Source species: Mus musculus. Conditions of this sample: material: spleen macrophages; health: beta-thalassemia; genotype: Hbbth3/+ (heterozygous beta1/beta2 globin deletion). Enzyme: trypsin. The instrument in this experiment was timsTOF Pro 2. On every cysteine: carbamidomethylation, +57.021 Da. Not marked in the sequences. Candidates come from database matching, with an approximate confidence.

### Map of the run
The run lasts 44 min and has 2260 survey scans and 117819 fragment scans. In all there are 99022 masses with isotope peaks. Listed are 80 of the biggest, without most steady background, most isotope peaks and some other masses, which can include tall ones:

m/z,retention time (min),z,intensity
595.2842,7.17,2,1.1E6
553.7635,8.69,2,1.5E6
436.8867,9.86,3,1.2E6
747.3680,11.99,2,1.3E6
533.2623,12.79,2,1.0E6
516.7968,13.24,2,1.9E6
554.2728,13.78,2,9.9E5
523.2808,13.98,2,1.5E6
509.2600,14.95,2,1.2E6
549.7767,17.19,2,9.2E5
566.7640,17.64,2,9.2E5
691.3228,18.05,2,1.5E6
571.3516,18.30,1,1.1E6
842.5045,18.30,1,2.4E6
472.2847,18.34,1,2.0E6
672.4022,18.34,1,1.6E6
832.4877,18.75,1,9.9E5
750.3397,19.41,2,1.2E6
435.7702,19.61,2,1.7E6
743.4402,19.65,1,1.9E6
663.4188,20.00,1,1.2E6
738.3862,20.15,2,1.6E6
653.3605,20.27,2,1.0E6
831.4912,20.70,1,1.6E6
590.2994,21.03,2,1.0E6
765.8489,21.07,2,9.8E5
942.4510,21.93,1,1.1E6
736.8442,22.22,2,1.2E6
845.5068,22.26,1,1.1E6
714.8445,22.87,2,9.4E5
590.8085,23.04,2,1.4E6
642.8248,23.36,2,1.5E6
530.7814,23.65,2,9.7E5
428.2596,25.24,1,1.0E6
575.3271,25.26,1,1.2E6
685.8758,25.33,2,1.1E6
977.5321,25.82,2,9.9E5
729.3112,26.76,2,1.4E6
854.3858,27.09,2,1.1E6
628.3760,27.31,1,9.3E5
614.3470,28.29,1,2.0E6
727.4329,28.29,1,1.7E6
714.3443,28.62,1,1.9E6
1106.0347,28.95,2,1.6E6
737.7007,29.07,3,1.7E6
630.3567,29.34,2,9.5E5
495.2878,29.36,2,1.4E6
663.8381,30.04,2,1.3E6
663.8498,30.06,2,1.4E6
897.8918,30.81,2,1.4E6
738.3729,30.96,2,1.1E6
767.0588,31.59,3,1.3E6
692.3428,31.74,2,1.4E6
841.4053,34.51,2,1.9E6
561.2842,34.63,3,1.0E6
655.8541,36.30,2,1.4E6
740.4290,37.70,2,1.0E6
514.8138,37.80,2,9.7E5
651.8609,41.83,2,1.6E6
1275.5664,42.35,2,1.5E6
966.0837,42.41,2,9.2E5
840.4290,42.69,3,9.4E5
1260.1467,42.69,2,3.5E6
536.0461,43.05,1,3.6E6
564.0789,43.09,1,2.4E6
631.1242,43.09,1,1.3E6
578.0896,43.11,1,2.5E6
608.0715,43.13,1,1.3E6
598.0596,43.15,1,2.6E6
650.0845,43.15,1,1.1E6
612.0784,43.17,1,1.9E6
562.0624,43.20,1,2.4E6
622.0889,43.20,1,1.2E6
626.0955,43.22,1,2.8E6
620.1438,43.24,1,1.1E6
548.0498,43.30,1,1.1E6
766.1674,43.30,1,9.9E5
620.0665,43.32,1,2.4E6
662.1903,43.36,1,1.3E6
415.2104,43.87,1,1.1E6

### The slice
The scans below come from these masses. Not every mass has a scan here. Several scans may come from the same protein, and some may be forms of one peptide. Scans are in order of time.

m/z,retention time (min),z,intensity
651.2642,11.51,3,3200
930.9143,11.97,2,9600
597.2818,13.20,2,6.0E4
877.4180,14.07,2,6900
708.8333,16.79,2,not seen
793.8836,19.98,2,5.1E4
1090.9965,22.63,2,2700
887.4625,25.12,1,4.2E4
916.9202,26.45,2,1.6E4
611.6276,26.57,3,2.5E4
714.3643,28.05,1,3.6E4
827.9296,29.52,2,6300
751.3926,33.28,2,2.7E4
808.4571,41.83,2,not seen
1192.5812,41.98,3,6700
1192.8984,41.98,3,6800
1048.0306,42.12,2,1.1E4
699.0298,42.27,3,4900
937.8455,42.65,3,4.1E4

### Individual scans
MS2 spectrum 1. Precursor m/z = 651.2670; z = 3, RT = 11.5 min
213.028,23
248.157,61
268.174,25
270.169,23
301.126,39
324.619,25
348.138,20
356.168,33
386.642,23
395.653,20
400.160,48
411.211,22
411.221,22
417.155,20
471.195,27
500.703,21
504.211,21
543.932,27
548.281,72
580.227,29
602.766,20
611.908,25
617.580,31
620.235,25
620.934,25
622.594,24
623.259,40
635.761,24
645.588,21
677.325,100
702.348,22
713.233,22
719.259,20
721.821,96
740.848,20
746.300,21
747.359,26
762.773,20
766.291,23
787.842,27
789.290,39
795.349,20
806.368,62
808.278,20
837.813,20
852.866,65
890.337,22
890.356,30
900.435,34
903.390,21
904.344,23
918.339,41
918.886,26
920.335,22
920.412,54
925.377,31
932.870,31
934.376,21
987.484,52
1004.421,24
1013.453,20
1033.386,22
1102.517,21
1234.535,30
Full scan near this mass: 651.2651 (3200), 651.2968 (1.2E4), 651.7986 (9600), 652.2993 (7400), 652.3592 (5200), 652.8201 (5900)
Peak assignments: 248.157 y2, 356.168 int. FHA, 400.160 int. DFH, 411.221 y3, 471.195 int. DFHA, 548.281 y4, 645.588 prec-NH3 3+, 677.325 y5, 721.821 y12 2+, 762.773 b13-NH3 2+, 789.290 b7, 795.349 y13 2+, 806.368 y6, 852.866 y14 2+, 903.390 y7-NH3, 918.339 b8, 920.412 y7, 932.870 y15 2+, 1234.535 y10
Putative peptide: SCDFHAAENNEEHYTK
Estimated confidence: very strong
Other possibilities: none
From: Protein 4.2 (Epb42, P49222)

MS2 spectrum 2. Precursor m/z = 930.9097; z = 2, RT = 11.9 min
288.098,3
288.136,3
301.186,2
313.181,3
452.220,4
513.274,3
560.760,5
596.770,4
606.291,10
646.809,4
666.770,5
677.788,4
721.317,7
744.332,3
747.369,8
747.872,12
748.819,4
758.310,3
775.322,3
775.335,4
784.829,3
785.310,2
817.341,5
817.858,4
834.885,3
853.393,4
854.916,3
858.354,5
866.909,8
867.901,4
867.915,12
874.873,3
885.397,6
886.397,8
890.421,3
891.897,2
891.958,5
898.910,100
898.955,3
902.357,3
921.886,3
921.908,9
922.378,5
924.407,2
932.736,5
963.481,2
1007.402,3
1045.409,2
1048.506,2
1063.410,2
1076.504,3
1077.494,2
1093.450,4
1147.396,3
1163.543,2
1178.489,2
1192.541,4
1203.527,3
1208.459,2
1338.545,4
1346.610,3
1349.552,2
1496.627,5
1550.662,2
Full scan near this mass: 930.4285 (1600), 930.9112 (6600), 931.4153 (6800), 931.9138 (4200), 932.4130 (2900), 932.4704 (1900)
Peak assignments: 301.186 y3-CH4SO, 452.220 y4, 513.274 b5, 606.291 y6-CH4SO, 721.317 y7-CH4SO, 748.819 b13 2+, 775.335 b14-H2O 2+, 785.310 y7, 898.910 prec-CH4SO 2+, 921.908 prec-H2O 2+, 922.378 prec-NH3 2+, 1045.409 y9-H2O, 1048.506 a9, 1063.410 y9, 1076.504 b9, 1338.545 b11, 1496.627 b13, 1550.662 b14-NH3
Putative peptide: LAEQAERYDDM(ox)ASAM(ox)K
Estimated confidence: strong
Other possibilities: none
From: 14-3-3 protein eta (Ywhah, P68510)

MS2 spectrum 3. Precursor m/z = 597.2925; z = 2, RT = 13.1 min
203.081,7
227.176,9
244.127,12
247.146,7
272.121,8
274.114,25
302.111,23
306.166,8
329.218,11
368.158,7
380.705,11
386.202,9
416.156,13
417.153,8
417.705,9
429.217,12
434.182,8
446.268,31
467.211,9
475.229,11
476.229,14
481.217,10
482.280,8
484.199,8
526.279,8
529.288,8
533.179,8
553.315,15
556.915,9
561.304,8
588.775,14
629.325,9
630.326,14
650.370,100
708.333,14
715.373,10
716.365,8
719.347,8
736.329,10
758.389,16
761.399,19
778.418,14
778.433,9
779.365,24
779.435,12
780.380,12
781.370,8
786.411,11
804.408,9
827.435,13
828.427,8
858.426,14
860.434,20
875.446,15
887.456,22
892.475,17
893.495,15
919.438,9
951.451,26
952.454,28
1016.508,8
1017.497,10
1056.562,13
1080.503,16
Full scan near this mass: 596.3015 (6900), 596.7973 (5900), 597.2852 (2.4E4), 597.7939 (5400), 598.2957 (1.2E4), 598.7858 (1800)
Peak assignments: 274.114 a2, 302.111 b2, 416.156 b3, 482.280 y4, 553.315 y5, 588.775 prec-NH3 2+, 650.370 y6, 761.399 y7-NH3, 778.433 y7, 875.446 y8-NH3, 892.475 y8
Putative peptide: DWNQPAHVAR
Estimated confidence: very strong
Other possibilities: none
From: Protein 4.2 (Epb42, P49222)
Looks chimeric with: IETAAM(ox)DGTLR (2+), giving 446.268 y4, 708.333 y6, 779.365 y7, 951.451 y9

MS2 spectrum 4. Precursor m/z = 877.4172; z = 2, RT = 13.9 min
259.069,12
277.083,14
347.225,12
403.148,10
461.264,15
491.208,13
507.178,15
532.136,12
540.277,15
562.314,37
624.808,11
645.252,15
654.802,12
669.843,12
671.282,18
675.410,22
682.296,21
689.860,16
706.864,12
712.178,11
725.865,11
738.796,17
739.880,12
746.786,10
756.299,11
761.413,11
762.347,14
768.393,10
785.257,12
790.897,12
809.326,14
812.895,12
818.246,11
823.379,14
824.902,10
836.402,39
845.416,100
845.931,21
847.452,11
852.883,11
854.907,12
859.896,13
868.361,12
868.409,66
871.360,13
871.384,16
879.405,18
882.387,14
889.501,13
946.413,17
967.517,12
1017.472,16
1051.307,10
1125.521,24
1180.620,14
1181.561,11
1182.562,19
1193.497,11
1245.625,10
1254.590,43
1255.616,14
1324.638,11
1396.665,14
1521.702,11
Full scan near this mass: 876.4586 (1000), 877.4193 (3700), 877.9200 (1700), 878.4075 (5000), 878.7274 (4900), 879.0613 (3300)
Peak assignments: 259.069 b2-H2O, 277.083 b2, 347.225 y3, 461.264 y4, 562.314 y5, 675.410 y6, 812.895 y14 2+, 845.416 prec-CH4SO 2+, 868.409 prec-H2O 2+, 1245.625 y11-NH3
Putative peptide: EM(ox)TNDEKNTITNLSK
Estimated confidence: strong
Other possibilities: none
From: DNA topoisomerase 1 (Top1, Q04750)

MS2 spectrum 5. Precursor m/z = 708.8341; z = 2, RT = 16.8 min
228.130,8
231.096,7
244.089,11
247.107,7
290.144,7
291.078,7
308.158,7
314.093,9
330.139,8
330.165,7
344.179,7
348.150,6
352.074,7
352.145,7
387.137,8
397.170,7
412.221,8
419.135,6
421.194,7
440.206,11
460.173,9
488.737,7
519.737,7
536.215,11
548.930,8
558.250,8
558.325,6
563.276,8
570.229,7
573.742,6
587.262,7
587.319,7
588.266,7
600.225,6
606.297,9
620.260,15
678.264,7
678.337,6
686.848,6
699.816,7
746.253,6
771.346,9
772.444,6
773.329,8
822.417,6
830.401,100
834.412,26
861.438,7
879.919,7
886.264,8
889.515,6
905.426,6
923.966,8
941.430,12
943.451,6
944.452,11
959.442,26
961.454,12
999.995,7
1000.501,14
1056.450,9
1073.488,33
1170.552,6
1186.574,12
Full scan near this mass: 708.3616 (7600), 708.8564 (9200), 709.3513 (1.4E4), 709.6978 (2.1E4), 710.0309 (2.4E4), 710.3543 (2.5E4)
Peak assignments: 231.096 b2, 290.144 y2, 344.179 b3, 440.206 b4-H2O, 587.262 b5, 620.260 y5, 699.816 prec-H2O 2+, 830.401 y7, 941.430 y8-H2O, 959.442 y8, 1056.450 y9-NH3, 1073.488 y9, 1186.574 y10
Putative peptide: TELNEPLSNEDR
Estimated confidence: very strong
Other possibilities: none
From: 14-3-3 protein eta (Ywhah, P68510)

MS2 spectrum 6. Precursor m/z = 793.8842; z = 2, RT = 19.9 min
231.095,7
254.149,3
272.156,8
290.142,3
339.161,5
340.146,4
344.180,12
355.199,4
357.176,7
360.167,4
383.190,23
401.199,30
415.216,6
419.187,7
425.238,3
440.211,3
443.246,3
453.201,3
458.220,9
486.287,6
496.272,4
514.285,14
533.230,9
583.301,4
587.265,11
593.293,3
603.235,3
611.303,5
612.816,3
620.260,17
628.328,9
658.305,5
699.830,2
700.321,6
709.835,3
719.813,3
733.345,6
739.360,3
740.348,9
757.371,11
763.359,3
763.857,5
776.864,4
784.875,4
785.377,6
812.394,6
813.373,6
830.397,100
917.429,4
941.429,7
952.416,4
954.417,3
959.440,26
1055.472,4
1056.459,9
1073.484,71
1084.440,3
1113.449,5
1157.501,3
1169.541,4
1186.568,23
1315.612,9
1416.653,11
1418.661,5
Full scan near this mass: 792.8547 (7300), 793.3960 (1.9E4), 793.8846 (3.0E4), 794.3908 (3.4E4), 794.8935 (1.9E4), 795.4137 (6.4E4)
Compared with scan 5, this peptide measures about 170.10 Da heavier. Shared peaks include scan 5's y2, y5, y7, y8, y9 and y10. Shifted by that mass: scan 5's b2 to 401.199 (b4 here), b3 to 514.285 (b5 here), b5 to 757.371 (b7 here).
Peak assignments: 231.095 int. TE, 254.149 b3-H2O, 272.156 b3, 290.142 y2, 344.180 int. TEL, 357.176 int. ELN, 383.190 b4-H2O, 401.199 b4, 419.187 y3, 443.246 int. VTEL, 458.220 int. TELN, 486.287 a5, 496.272 b5-H2O, 514.285 b5, 533.230 y4, 603.235 y5-NH3, 611.303 b6-NH3, 620.260 y5, 628.328 b6, 658.305 y11 2+, 699.830 y12-H2O 2+, 700.321 y12-NH3 2+, 733.345 y6, 739.360 b7-H2O, 740.348 b7-NH3, 757.371 b7, 784.875 prec-H2O 2+, 785.377 prec-NH3 2+, 812.394 y7-H2O, 813.373 y7-NH3, 830.397 y7, 941.429 y8-H2O, 959.440 y8, 1055.472 y9-H2O, 1056.459 y9-NH3, 1073.484 y9, 1169.541 y10-NH3, 1186.568 y10, 1315.612 y11, 1416.653 y12
Putative peptide: AVTELNEPLSNEDR
Estimated confidence: very strong
Other possibilities: none
From: 14-3-3 protein eta (Ywhah, P68510)

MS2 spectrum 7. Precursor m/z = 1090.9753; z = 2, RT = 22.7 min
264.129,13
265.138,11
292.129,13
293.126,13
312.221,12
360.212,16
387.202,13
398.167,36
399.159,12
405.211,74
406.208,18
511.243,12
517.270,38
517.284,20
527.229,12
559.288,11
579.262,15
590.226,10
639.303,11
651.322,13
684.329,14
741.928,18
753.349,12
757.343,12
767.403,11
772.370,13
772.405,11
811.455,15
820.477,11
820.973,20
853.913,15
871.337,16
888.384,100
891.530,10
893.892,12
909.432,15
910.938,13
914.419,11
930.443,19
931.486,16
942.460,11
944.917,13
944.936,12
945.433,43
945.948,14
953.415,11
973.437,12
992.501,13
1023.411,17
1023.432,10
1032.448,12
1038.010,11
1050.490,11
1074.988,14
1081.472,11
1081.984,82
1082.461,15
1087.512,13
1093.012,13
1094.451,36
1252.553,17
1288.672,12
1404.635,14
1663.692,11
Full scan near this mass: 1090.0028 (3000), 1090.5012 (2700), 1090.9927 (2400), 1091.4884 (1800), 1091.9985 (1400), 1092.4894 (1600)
Peak assignments: 292.129 b2, 387.202 b3-H2O, 398.167 int. PGNE, 405.211 b3, 517.270 y4, 559.288 b5, 888.384 y17 2+, 930.443 b8, 944.936 y18 2+, 945.433 y18 2+ M+1, 1023.411 y9, 1081.472 prec-H2O 2+, 1081.984 prec-NH3 2+, 1094.451 y10, 1404.635 b13, 1663.692 b16
Putative peptide: QYLPGNEQGVACSGSDPSWK selected as M+1
Estimated confidence: weak
Other possibilities: none
From: Probable cytosolic iron-sulfur protein assembly protein CIAO1 (Ciao1, Q99KN2), if the peptide is right

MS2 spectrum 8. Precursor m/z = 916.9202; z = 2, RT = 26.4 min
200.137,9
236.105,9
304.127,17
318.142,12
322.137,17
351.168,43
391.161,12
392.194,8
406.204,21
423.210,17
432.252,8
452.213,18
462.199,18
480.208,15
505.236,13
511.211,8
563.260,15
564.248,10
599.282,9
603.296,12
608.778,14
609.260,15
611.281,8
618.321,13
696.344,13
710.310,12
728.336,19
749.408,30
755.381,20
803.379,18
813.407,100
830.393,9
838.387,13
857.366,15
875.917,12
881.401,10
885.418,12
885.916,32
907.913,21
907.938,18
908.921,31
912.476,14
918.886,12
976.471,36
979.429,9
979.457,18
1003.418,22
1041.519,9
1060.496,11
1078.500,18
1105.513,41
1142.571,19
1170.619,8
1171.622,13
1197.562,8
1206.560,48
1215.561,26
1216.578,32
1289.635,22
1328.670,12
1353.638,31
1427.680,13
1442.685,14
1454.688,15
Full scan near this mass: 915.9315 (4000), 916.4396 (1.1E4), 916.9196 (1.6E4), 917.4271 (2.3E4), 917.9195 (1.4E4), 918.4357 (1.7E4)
Peak assignments: 304.127 int. GYT-H2O, 322.137 int. GYT, 452.213 a5, 462.199 b5-H2O, 480.208 b5, 710.310 b7-H2O, 749.408 y6-CH4SO, 813.407 y6, 857.366 b8, 881.401 y14 2+, 907.913 prec-H2O 2+, 912.476 y7-CH4SO, 976.471 y7, 1041.519 y8-CH4SO, 1105.513 y8, 1206.560 y9, 1289.635 y10-CH4SO, 1353.638 y10, 1454.688 y11
Putative peptide: ASGYTFTEYPM(ox)HWVK
Estimated confidence: very strong
Other possibilities: none
From: Immunoglobulin heavy variable 9-1 (Ighv9-1, A0A0B4J1P3)
Looks chimeric with: NIYNIHVEDSLECVK (2+), giving 505.236 b4, 618.321 b5, 755.381 b6, 1078.500 y9, 1215.561 y10, 1427.680 b12, 1442.685 y12

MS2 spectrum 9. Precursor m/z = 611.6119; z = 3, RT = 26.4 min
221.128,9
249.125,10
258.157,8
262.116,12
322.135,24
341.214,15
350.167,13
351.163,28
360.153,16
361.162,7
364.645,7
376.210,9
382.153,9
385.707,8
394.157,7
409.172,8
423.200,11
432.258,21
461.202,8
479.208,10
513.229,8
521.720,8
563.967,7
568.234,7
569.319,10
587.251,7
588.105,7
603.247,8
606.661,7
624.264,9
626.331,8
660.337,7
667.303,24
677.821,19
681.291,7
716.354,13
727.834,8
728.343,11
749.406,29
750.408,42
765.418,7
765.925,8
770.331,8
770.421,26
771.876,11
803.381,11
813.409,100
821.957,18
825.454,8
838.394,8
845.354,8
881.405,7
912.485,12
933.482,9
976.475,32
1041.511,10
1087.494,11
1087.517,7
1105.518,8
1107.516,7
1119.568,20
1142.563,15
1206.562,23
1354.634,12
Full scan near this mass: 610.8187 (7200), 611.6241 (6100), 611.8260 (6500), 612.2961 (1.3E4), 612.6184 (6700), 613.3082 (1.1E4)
The same neutral mass as scan 8, in a different charge state and at about the same time. Shared peaks include that scan's y6, y7, y8, y9 and y14 2+.
Peak assignments: 350.167 y5-NH3 2+, 382.153 int. PM(ox)H, 409.172 int. SGYT, 432.258 y3, 568.234 int. PM(ox)HW, 569.319 y4, 667.303 int. PM(ox)HWV, 716.354 y5, 727.834 y11 2+, 749.406 y6-CH4SO, 813.409 y6, 881.405 y14 2+, 976.475 y7, 1041.511 y8-CH4SO, 1087.494 y8-H2O, 1105.518 y8, 1142.563 y9-CH4SO, 1206.562 y9
Putative peptide: ASGYTFTEYPM(ox)HWVK
Estimated confidence: very strong
Other possibilities: none
From: Immunoglobulin heavy variable 9-1 (Ighv9-1, A0A0B4J1P3)

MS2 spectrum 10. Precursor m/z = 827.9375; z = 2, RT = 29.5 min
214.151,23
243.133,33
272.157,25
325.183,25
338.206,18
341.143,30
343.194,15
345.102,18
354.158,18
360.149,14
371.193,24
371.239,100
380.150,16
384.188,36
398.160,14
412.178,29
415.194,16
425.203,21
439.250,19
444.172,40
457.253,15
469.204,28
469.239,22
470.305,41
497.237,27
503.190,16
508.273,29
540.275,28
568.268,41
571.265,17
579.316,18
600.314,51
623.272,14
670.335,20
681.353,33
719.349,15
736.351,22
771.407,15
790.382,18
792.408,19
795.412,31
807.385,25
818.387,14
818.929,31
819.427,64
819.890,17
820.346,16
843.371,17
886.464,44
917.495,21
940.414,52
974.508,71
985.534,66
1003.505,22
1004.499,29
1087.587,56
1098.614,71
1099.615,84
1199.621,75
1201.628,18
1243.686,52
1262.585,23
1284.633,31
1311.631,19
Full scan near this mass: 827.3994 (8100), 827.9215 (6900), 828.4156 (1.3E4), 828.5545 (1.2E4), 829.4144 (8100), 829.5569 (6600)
Peak assignments: 341.143 b4, 371.239 y3, 384.188 a5, 412.178 b5, 469.204 b6, 470.305 y4, 540.275 a7, 568.268 b7, 681.353 b8, 792.408 y16 2+, 807.385 b10-H2O, 818.929 prec-H2O 2+, 819.427 prec-NH3 2+, 917.495 y8, 974.508 y9, 1087.587 y10, 1243.686 y12, 1284.633 b14
Putative peptide: APN(deam)GAGVLGSCSLVPVR
Estimated confidence: strong
Other possibilities: none
From: Protein 4.2 (Epb42, P49222)

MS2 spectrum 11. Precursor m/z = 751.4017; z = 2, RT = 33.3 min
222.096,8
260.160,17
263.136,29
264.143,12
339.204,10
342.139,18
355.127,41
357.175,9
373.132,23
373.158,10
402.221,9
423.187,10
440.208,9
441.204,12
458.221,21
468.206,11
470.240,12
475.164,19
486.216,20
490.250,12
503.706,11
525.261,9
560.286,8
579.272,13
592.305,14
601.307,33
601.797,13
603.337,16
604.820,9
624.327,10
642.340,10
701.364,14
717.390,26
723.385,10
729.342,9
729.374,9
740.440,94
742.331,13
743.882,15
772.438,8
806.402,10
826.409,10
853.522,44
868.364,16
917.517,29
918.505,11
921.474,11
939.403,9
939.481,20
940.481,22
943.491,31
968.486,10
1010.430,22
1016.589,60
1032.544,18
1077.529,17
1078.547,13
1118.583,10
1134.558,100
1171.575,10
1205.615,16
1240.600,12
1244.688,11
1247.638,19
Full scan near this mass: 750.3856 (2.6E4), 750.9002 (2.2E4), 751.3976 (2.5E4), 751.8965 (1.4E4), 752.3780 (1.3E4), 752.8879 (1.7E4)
Peak assignments: 355.127 b3-H2O, 357.175 int. QDI, 373.132 b3, 458.221 a4, 468.206 b4-H2O, 486.216 b4, 740.440 y7, 853.522 y8, 1016.589 y9, 1244.688 y11
Putative peptide: EQDIYLPIANVAR
Estimated confidence: strong
Other possibilities: none
From: Nuclear transcription factor Y subunit beta (Nfyb, P63139)

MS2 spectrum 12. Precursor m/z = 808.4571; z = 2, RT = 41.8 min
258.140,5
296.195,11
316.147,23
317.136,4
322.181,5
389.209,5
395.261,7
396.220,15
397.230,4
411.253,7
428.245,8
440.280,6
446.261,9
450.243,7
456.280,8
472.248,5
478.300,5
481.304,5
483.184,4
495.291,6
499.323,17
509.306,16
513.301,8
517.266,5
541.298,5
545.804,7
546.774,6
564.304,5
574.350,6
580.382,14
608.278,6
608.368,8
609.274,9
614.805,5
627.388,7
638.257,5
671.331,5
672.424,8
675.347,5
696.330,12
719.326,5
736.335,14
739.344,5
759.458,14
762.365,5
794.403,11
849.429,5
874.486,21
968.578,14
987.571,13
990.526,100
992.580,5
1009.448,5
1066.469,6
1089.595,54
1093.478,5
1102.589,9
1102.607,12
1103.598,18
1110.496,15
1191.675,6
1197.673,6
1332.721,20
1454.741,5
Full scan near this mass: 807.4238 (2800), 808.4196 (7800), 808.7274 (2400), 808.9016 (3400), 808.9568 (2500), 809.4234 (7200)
Peak assignments: 296.195 int. VVP, 389.209 y3, 428.245 b5, 509.306 b6-H2O, 608.368 b7-H2O, 794.403 y6, 990.526 y8, 1089.595 y9, 1332.721 y12
Putative peptide: LGLGSVVPVEYLVDR
Estimated confidence: strong
Other possibilities: none
From: Lysine-specific demethylase 3B (Kdm3b, Q6ZPY7)

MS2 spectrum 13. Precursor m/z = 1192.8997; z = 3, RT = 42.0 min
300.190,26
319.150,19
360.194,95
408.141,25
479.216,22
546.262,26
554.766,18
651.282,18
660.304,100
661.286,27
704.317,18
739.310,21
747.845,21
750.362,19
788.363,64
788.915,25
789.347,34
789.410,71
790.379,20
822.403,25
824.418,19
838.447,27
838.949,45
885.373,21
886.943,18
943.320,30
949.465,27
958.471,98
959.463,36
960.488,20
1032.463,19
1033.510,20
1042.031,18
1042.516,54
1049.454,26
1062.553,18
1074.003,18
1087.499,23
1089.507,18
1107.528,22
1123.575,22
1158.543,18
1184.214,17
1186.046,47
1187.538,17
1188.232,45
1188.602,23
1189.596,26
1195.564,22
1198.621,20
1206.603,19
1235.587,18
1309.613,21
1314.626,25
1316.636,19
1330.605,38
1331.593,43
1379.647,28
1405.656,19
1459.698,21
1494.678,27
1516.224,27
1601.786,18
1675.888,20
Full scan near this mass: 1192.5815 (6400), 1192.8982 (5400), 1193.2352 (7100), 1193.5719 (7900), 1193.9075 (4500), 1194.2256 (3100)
Peak assignments: 300.190 b3, 360.194 y3, 408.141 int. DEY, 546.262 y5, 660.304 y6, 750.362 b7, 788.363 y7, 949.465 b9, 958.471 y9, 1087.499 y10, 1089.507 b11-H2O, 1107.528 b11, 1188.602 b12-H2O, 1189.596 b12-NH3, 1206.603 b12, 1330.605 y12, 1675.888 b17
Putative peptide: VVTTFDSAQGTVGSLLVDEYYNEEGLQNGEGQR selected as M+1
Estimated confidence: moderate
Other possibilities: VVTTFDSAQGTVGSLLVDEYYN(deam)EEGLQNGEGQR (very weak)
From: Protein 4.2 (Epb42, P49222)

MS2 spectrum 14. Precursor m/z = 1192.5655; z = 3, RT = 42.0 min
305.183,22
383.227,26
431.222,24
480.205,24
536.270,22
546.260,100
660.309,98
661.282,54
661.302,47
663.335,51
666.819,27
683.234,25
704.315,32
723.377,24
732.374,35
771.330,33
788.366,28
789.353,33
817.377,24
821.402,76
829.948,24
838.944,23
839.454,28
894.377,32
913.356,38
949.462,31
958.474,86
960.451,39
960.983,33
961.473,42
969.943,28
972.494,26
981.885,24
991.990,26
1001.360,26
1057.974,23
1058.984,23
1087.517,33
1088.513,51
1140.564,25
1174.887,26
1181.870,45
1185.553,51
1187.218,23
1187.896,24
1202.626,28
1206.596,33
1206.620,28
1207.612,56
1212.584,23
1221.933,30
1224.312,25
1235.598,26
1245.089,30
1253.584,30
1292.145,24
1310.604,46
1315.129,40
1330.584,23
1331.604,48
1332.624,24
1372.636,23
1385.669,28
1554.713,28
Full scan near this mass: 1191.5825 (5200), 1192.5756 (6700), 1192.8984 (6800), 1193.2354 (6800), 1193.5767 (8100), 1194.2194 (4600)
Peak assignments: 383.227 b4-H2O, 546.260 y5, 660.309 y6, 663.335 b6, 771.330 y7-NH3, 788.366 y7, 821.402 b8, 949.462 b9, 958.474 y9, 1087.517 y10, 1185.553 y21 2+, 1206.596 b12, 1330.584 y12, 1332.624 b14-H2O
Putative peptide: VVTTFDSAQGTVGSLLVDEYYNEEGLQNGEGQR
Estimated confidence: strong
Other possibilities: none
From: Protein 4.2 (Epb42, P49222)

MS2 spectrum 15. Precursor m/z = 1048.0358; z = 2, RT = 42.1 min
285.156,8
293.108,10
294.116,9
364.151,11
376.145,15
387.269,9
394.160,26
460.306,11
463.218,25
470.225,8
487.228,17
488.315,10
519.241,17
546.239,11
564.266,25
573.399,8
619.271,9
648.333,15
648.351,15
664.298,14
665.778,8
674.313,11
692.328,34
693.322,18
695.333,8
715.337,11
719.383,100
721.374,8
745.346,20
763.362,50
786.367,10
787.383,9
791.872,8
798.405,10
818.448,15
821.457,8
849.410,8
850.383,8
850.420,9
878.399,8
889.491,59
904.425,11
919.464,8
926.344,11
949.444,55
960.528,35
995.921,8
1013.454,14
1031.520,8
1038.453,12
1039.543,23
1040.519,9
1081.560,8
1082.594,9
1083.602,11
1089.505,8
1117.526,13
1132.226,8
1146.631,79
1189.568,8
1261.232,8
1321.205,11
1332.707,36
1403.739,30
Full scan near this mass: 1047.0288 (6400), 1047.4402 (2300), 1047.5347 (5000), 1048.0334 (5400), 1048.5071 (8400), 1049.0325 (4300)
Peak assignments: 387.269 y3, 394.160 int. YET, 463.218 b4, 487.228 int. TQAW, 488.315 y4, 564.266 b5, 648.351 y5, 674.313 b6-H2O, 692.328 b6, 719.383 y6, 745.346 b7-H2O, 763.362 b7, 818.448 y7, 889.491 y8, 949.444 b8, 960.528 y9, 1117.526 b10-H2O, 1146.631 y11, 1189.568 b11-NH3, 1332.707 y12, 1403.739 y13
Putative peptide: AVYETQAWVSAAVACTVLR
Estimated confidence: very strong
Other possibilities: none
From: Protein 4.2 (Epb42, P49222)

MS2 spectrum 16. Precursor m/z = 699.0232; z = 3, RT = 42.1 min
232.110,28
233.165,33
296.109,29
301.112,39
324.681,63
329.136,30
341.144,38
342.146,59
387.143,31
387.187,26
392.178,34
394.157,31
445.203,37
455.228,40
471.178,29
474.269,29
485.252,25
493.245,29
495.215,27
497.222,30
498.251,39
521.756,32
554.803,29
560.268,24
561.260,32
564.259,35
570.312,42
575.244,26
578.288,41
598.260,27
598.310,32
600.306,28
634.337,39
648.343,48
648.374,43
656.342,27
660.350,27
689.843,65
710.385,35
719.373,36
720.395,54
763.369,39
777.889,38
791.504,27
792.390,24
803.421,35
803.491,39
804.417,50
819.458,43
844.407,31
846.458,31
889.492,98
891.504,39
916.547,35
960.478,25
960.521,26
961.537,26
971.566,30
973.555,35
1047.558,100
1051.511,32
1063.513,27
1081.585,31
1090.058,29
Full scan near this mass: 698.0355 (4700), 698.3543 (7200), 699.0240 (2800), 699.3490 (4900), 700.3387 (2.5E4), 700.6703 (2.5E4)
Same neutral mass as scan 15, in a different charge state and at about the same time. Recurring here: that scan's b5, b7, y5, y6, y8 and y9.
Peak assignments: 324.681 y5 2+, 392.178 int. VYE, 394.157 int. YET, 445.203 b4-H2O, 564.259 b5, 648.343 y5, 719.373 y6, 763.369 b7, 889.492 y8, 960.521 y9, 1047.558 y10
Putative peptide: AVYETQAWVSAAVACTVLR
Estimated confidence: strong
Other possibilities: none
From: Protein 4.2 (Epb42, P49222)

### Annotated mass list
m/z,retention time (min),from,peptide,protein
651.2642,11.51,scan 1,SCDFHAAENNEEHYTK,Epb42
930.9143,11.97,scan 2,LAEQAERYDDM(ox)ASAM(ox)K,Ywhah
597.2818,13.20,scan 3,DWNQPAHVAR,Epb42
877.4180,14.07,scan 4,EM(ox)TNDEKNTITNLSK,Top1
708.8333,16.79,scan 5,TELNEPLSNEDR,Ywhah
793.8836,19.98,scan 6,AVTELNEPLSNEDR,Ywhah
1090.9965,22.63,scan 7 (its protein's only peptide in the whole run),QYLPGNEQGVACSGSDPSWK selected as M+1 (only a guess),"Ciao1, if the peptide is right (rests on one peptide)"
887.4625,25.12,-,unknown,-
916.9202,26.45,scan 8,ASGYTFTEYPM(ox)HWVK,Ighv9-1
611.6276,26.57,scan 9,ASGYTFTEYPM(ox)HWVK,Ighv9-1
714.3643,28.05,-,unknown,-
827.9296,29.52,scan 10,APN(deam)GAGVLGSCSLVPVR,Epb42
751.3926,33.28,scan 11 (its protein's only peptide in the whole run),EQDIYLPIANVAR,Nfyb (rests on one peptide)
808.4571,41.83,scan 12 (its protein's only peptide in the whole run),LGLGSVVPVEYLVDR,Kdm3b (rests on one peptide)
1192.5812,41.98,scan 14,VVTTFDSAQGTVGSLLVDEYYNEEGLQNGEGQR,Epb42
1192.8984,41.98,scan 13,VVTTFDSAQGTVGSLLVDEYYNEEGLQNGEGQR selected as M+1 (modification uncertain),Epb42
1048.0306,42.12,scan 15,AVYETQAWVSAAVACTVLR,Epb42
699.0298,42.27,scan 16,AVYETQAWVSAAVACTVLR,Epb42
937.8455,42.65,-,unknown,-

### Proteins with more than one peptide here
- Scans 1, 3, 10, 13, 14, 15 and 16: 5 peptides of Protein 4.2 (Epb42, P49222). These scans cover residues 9-24, 204-213, 262-280, 288-320 and 353-369 of its 691 residues.
- Scans 2, 5 and 6: 3 peptides of 14-3-3 protein eta (Ywhah, P68510). These scans cover residues 13-42 of its 246 residues.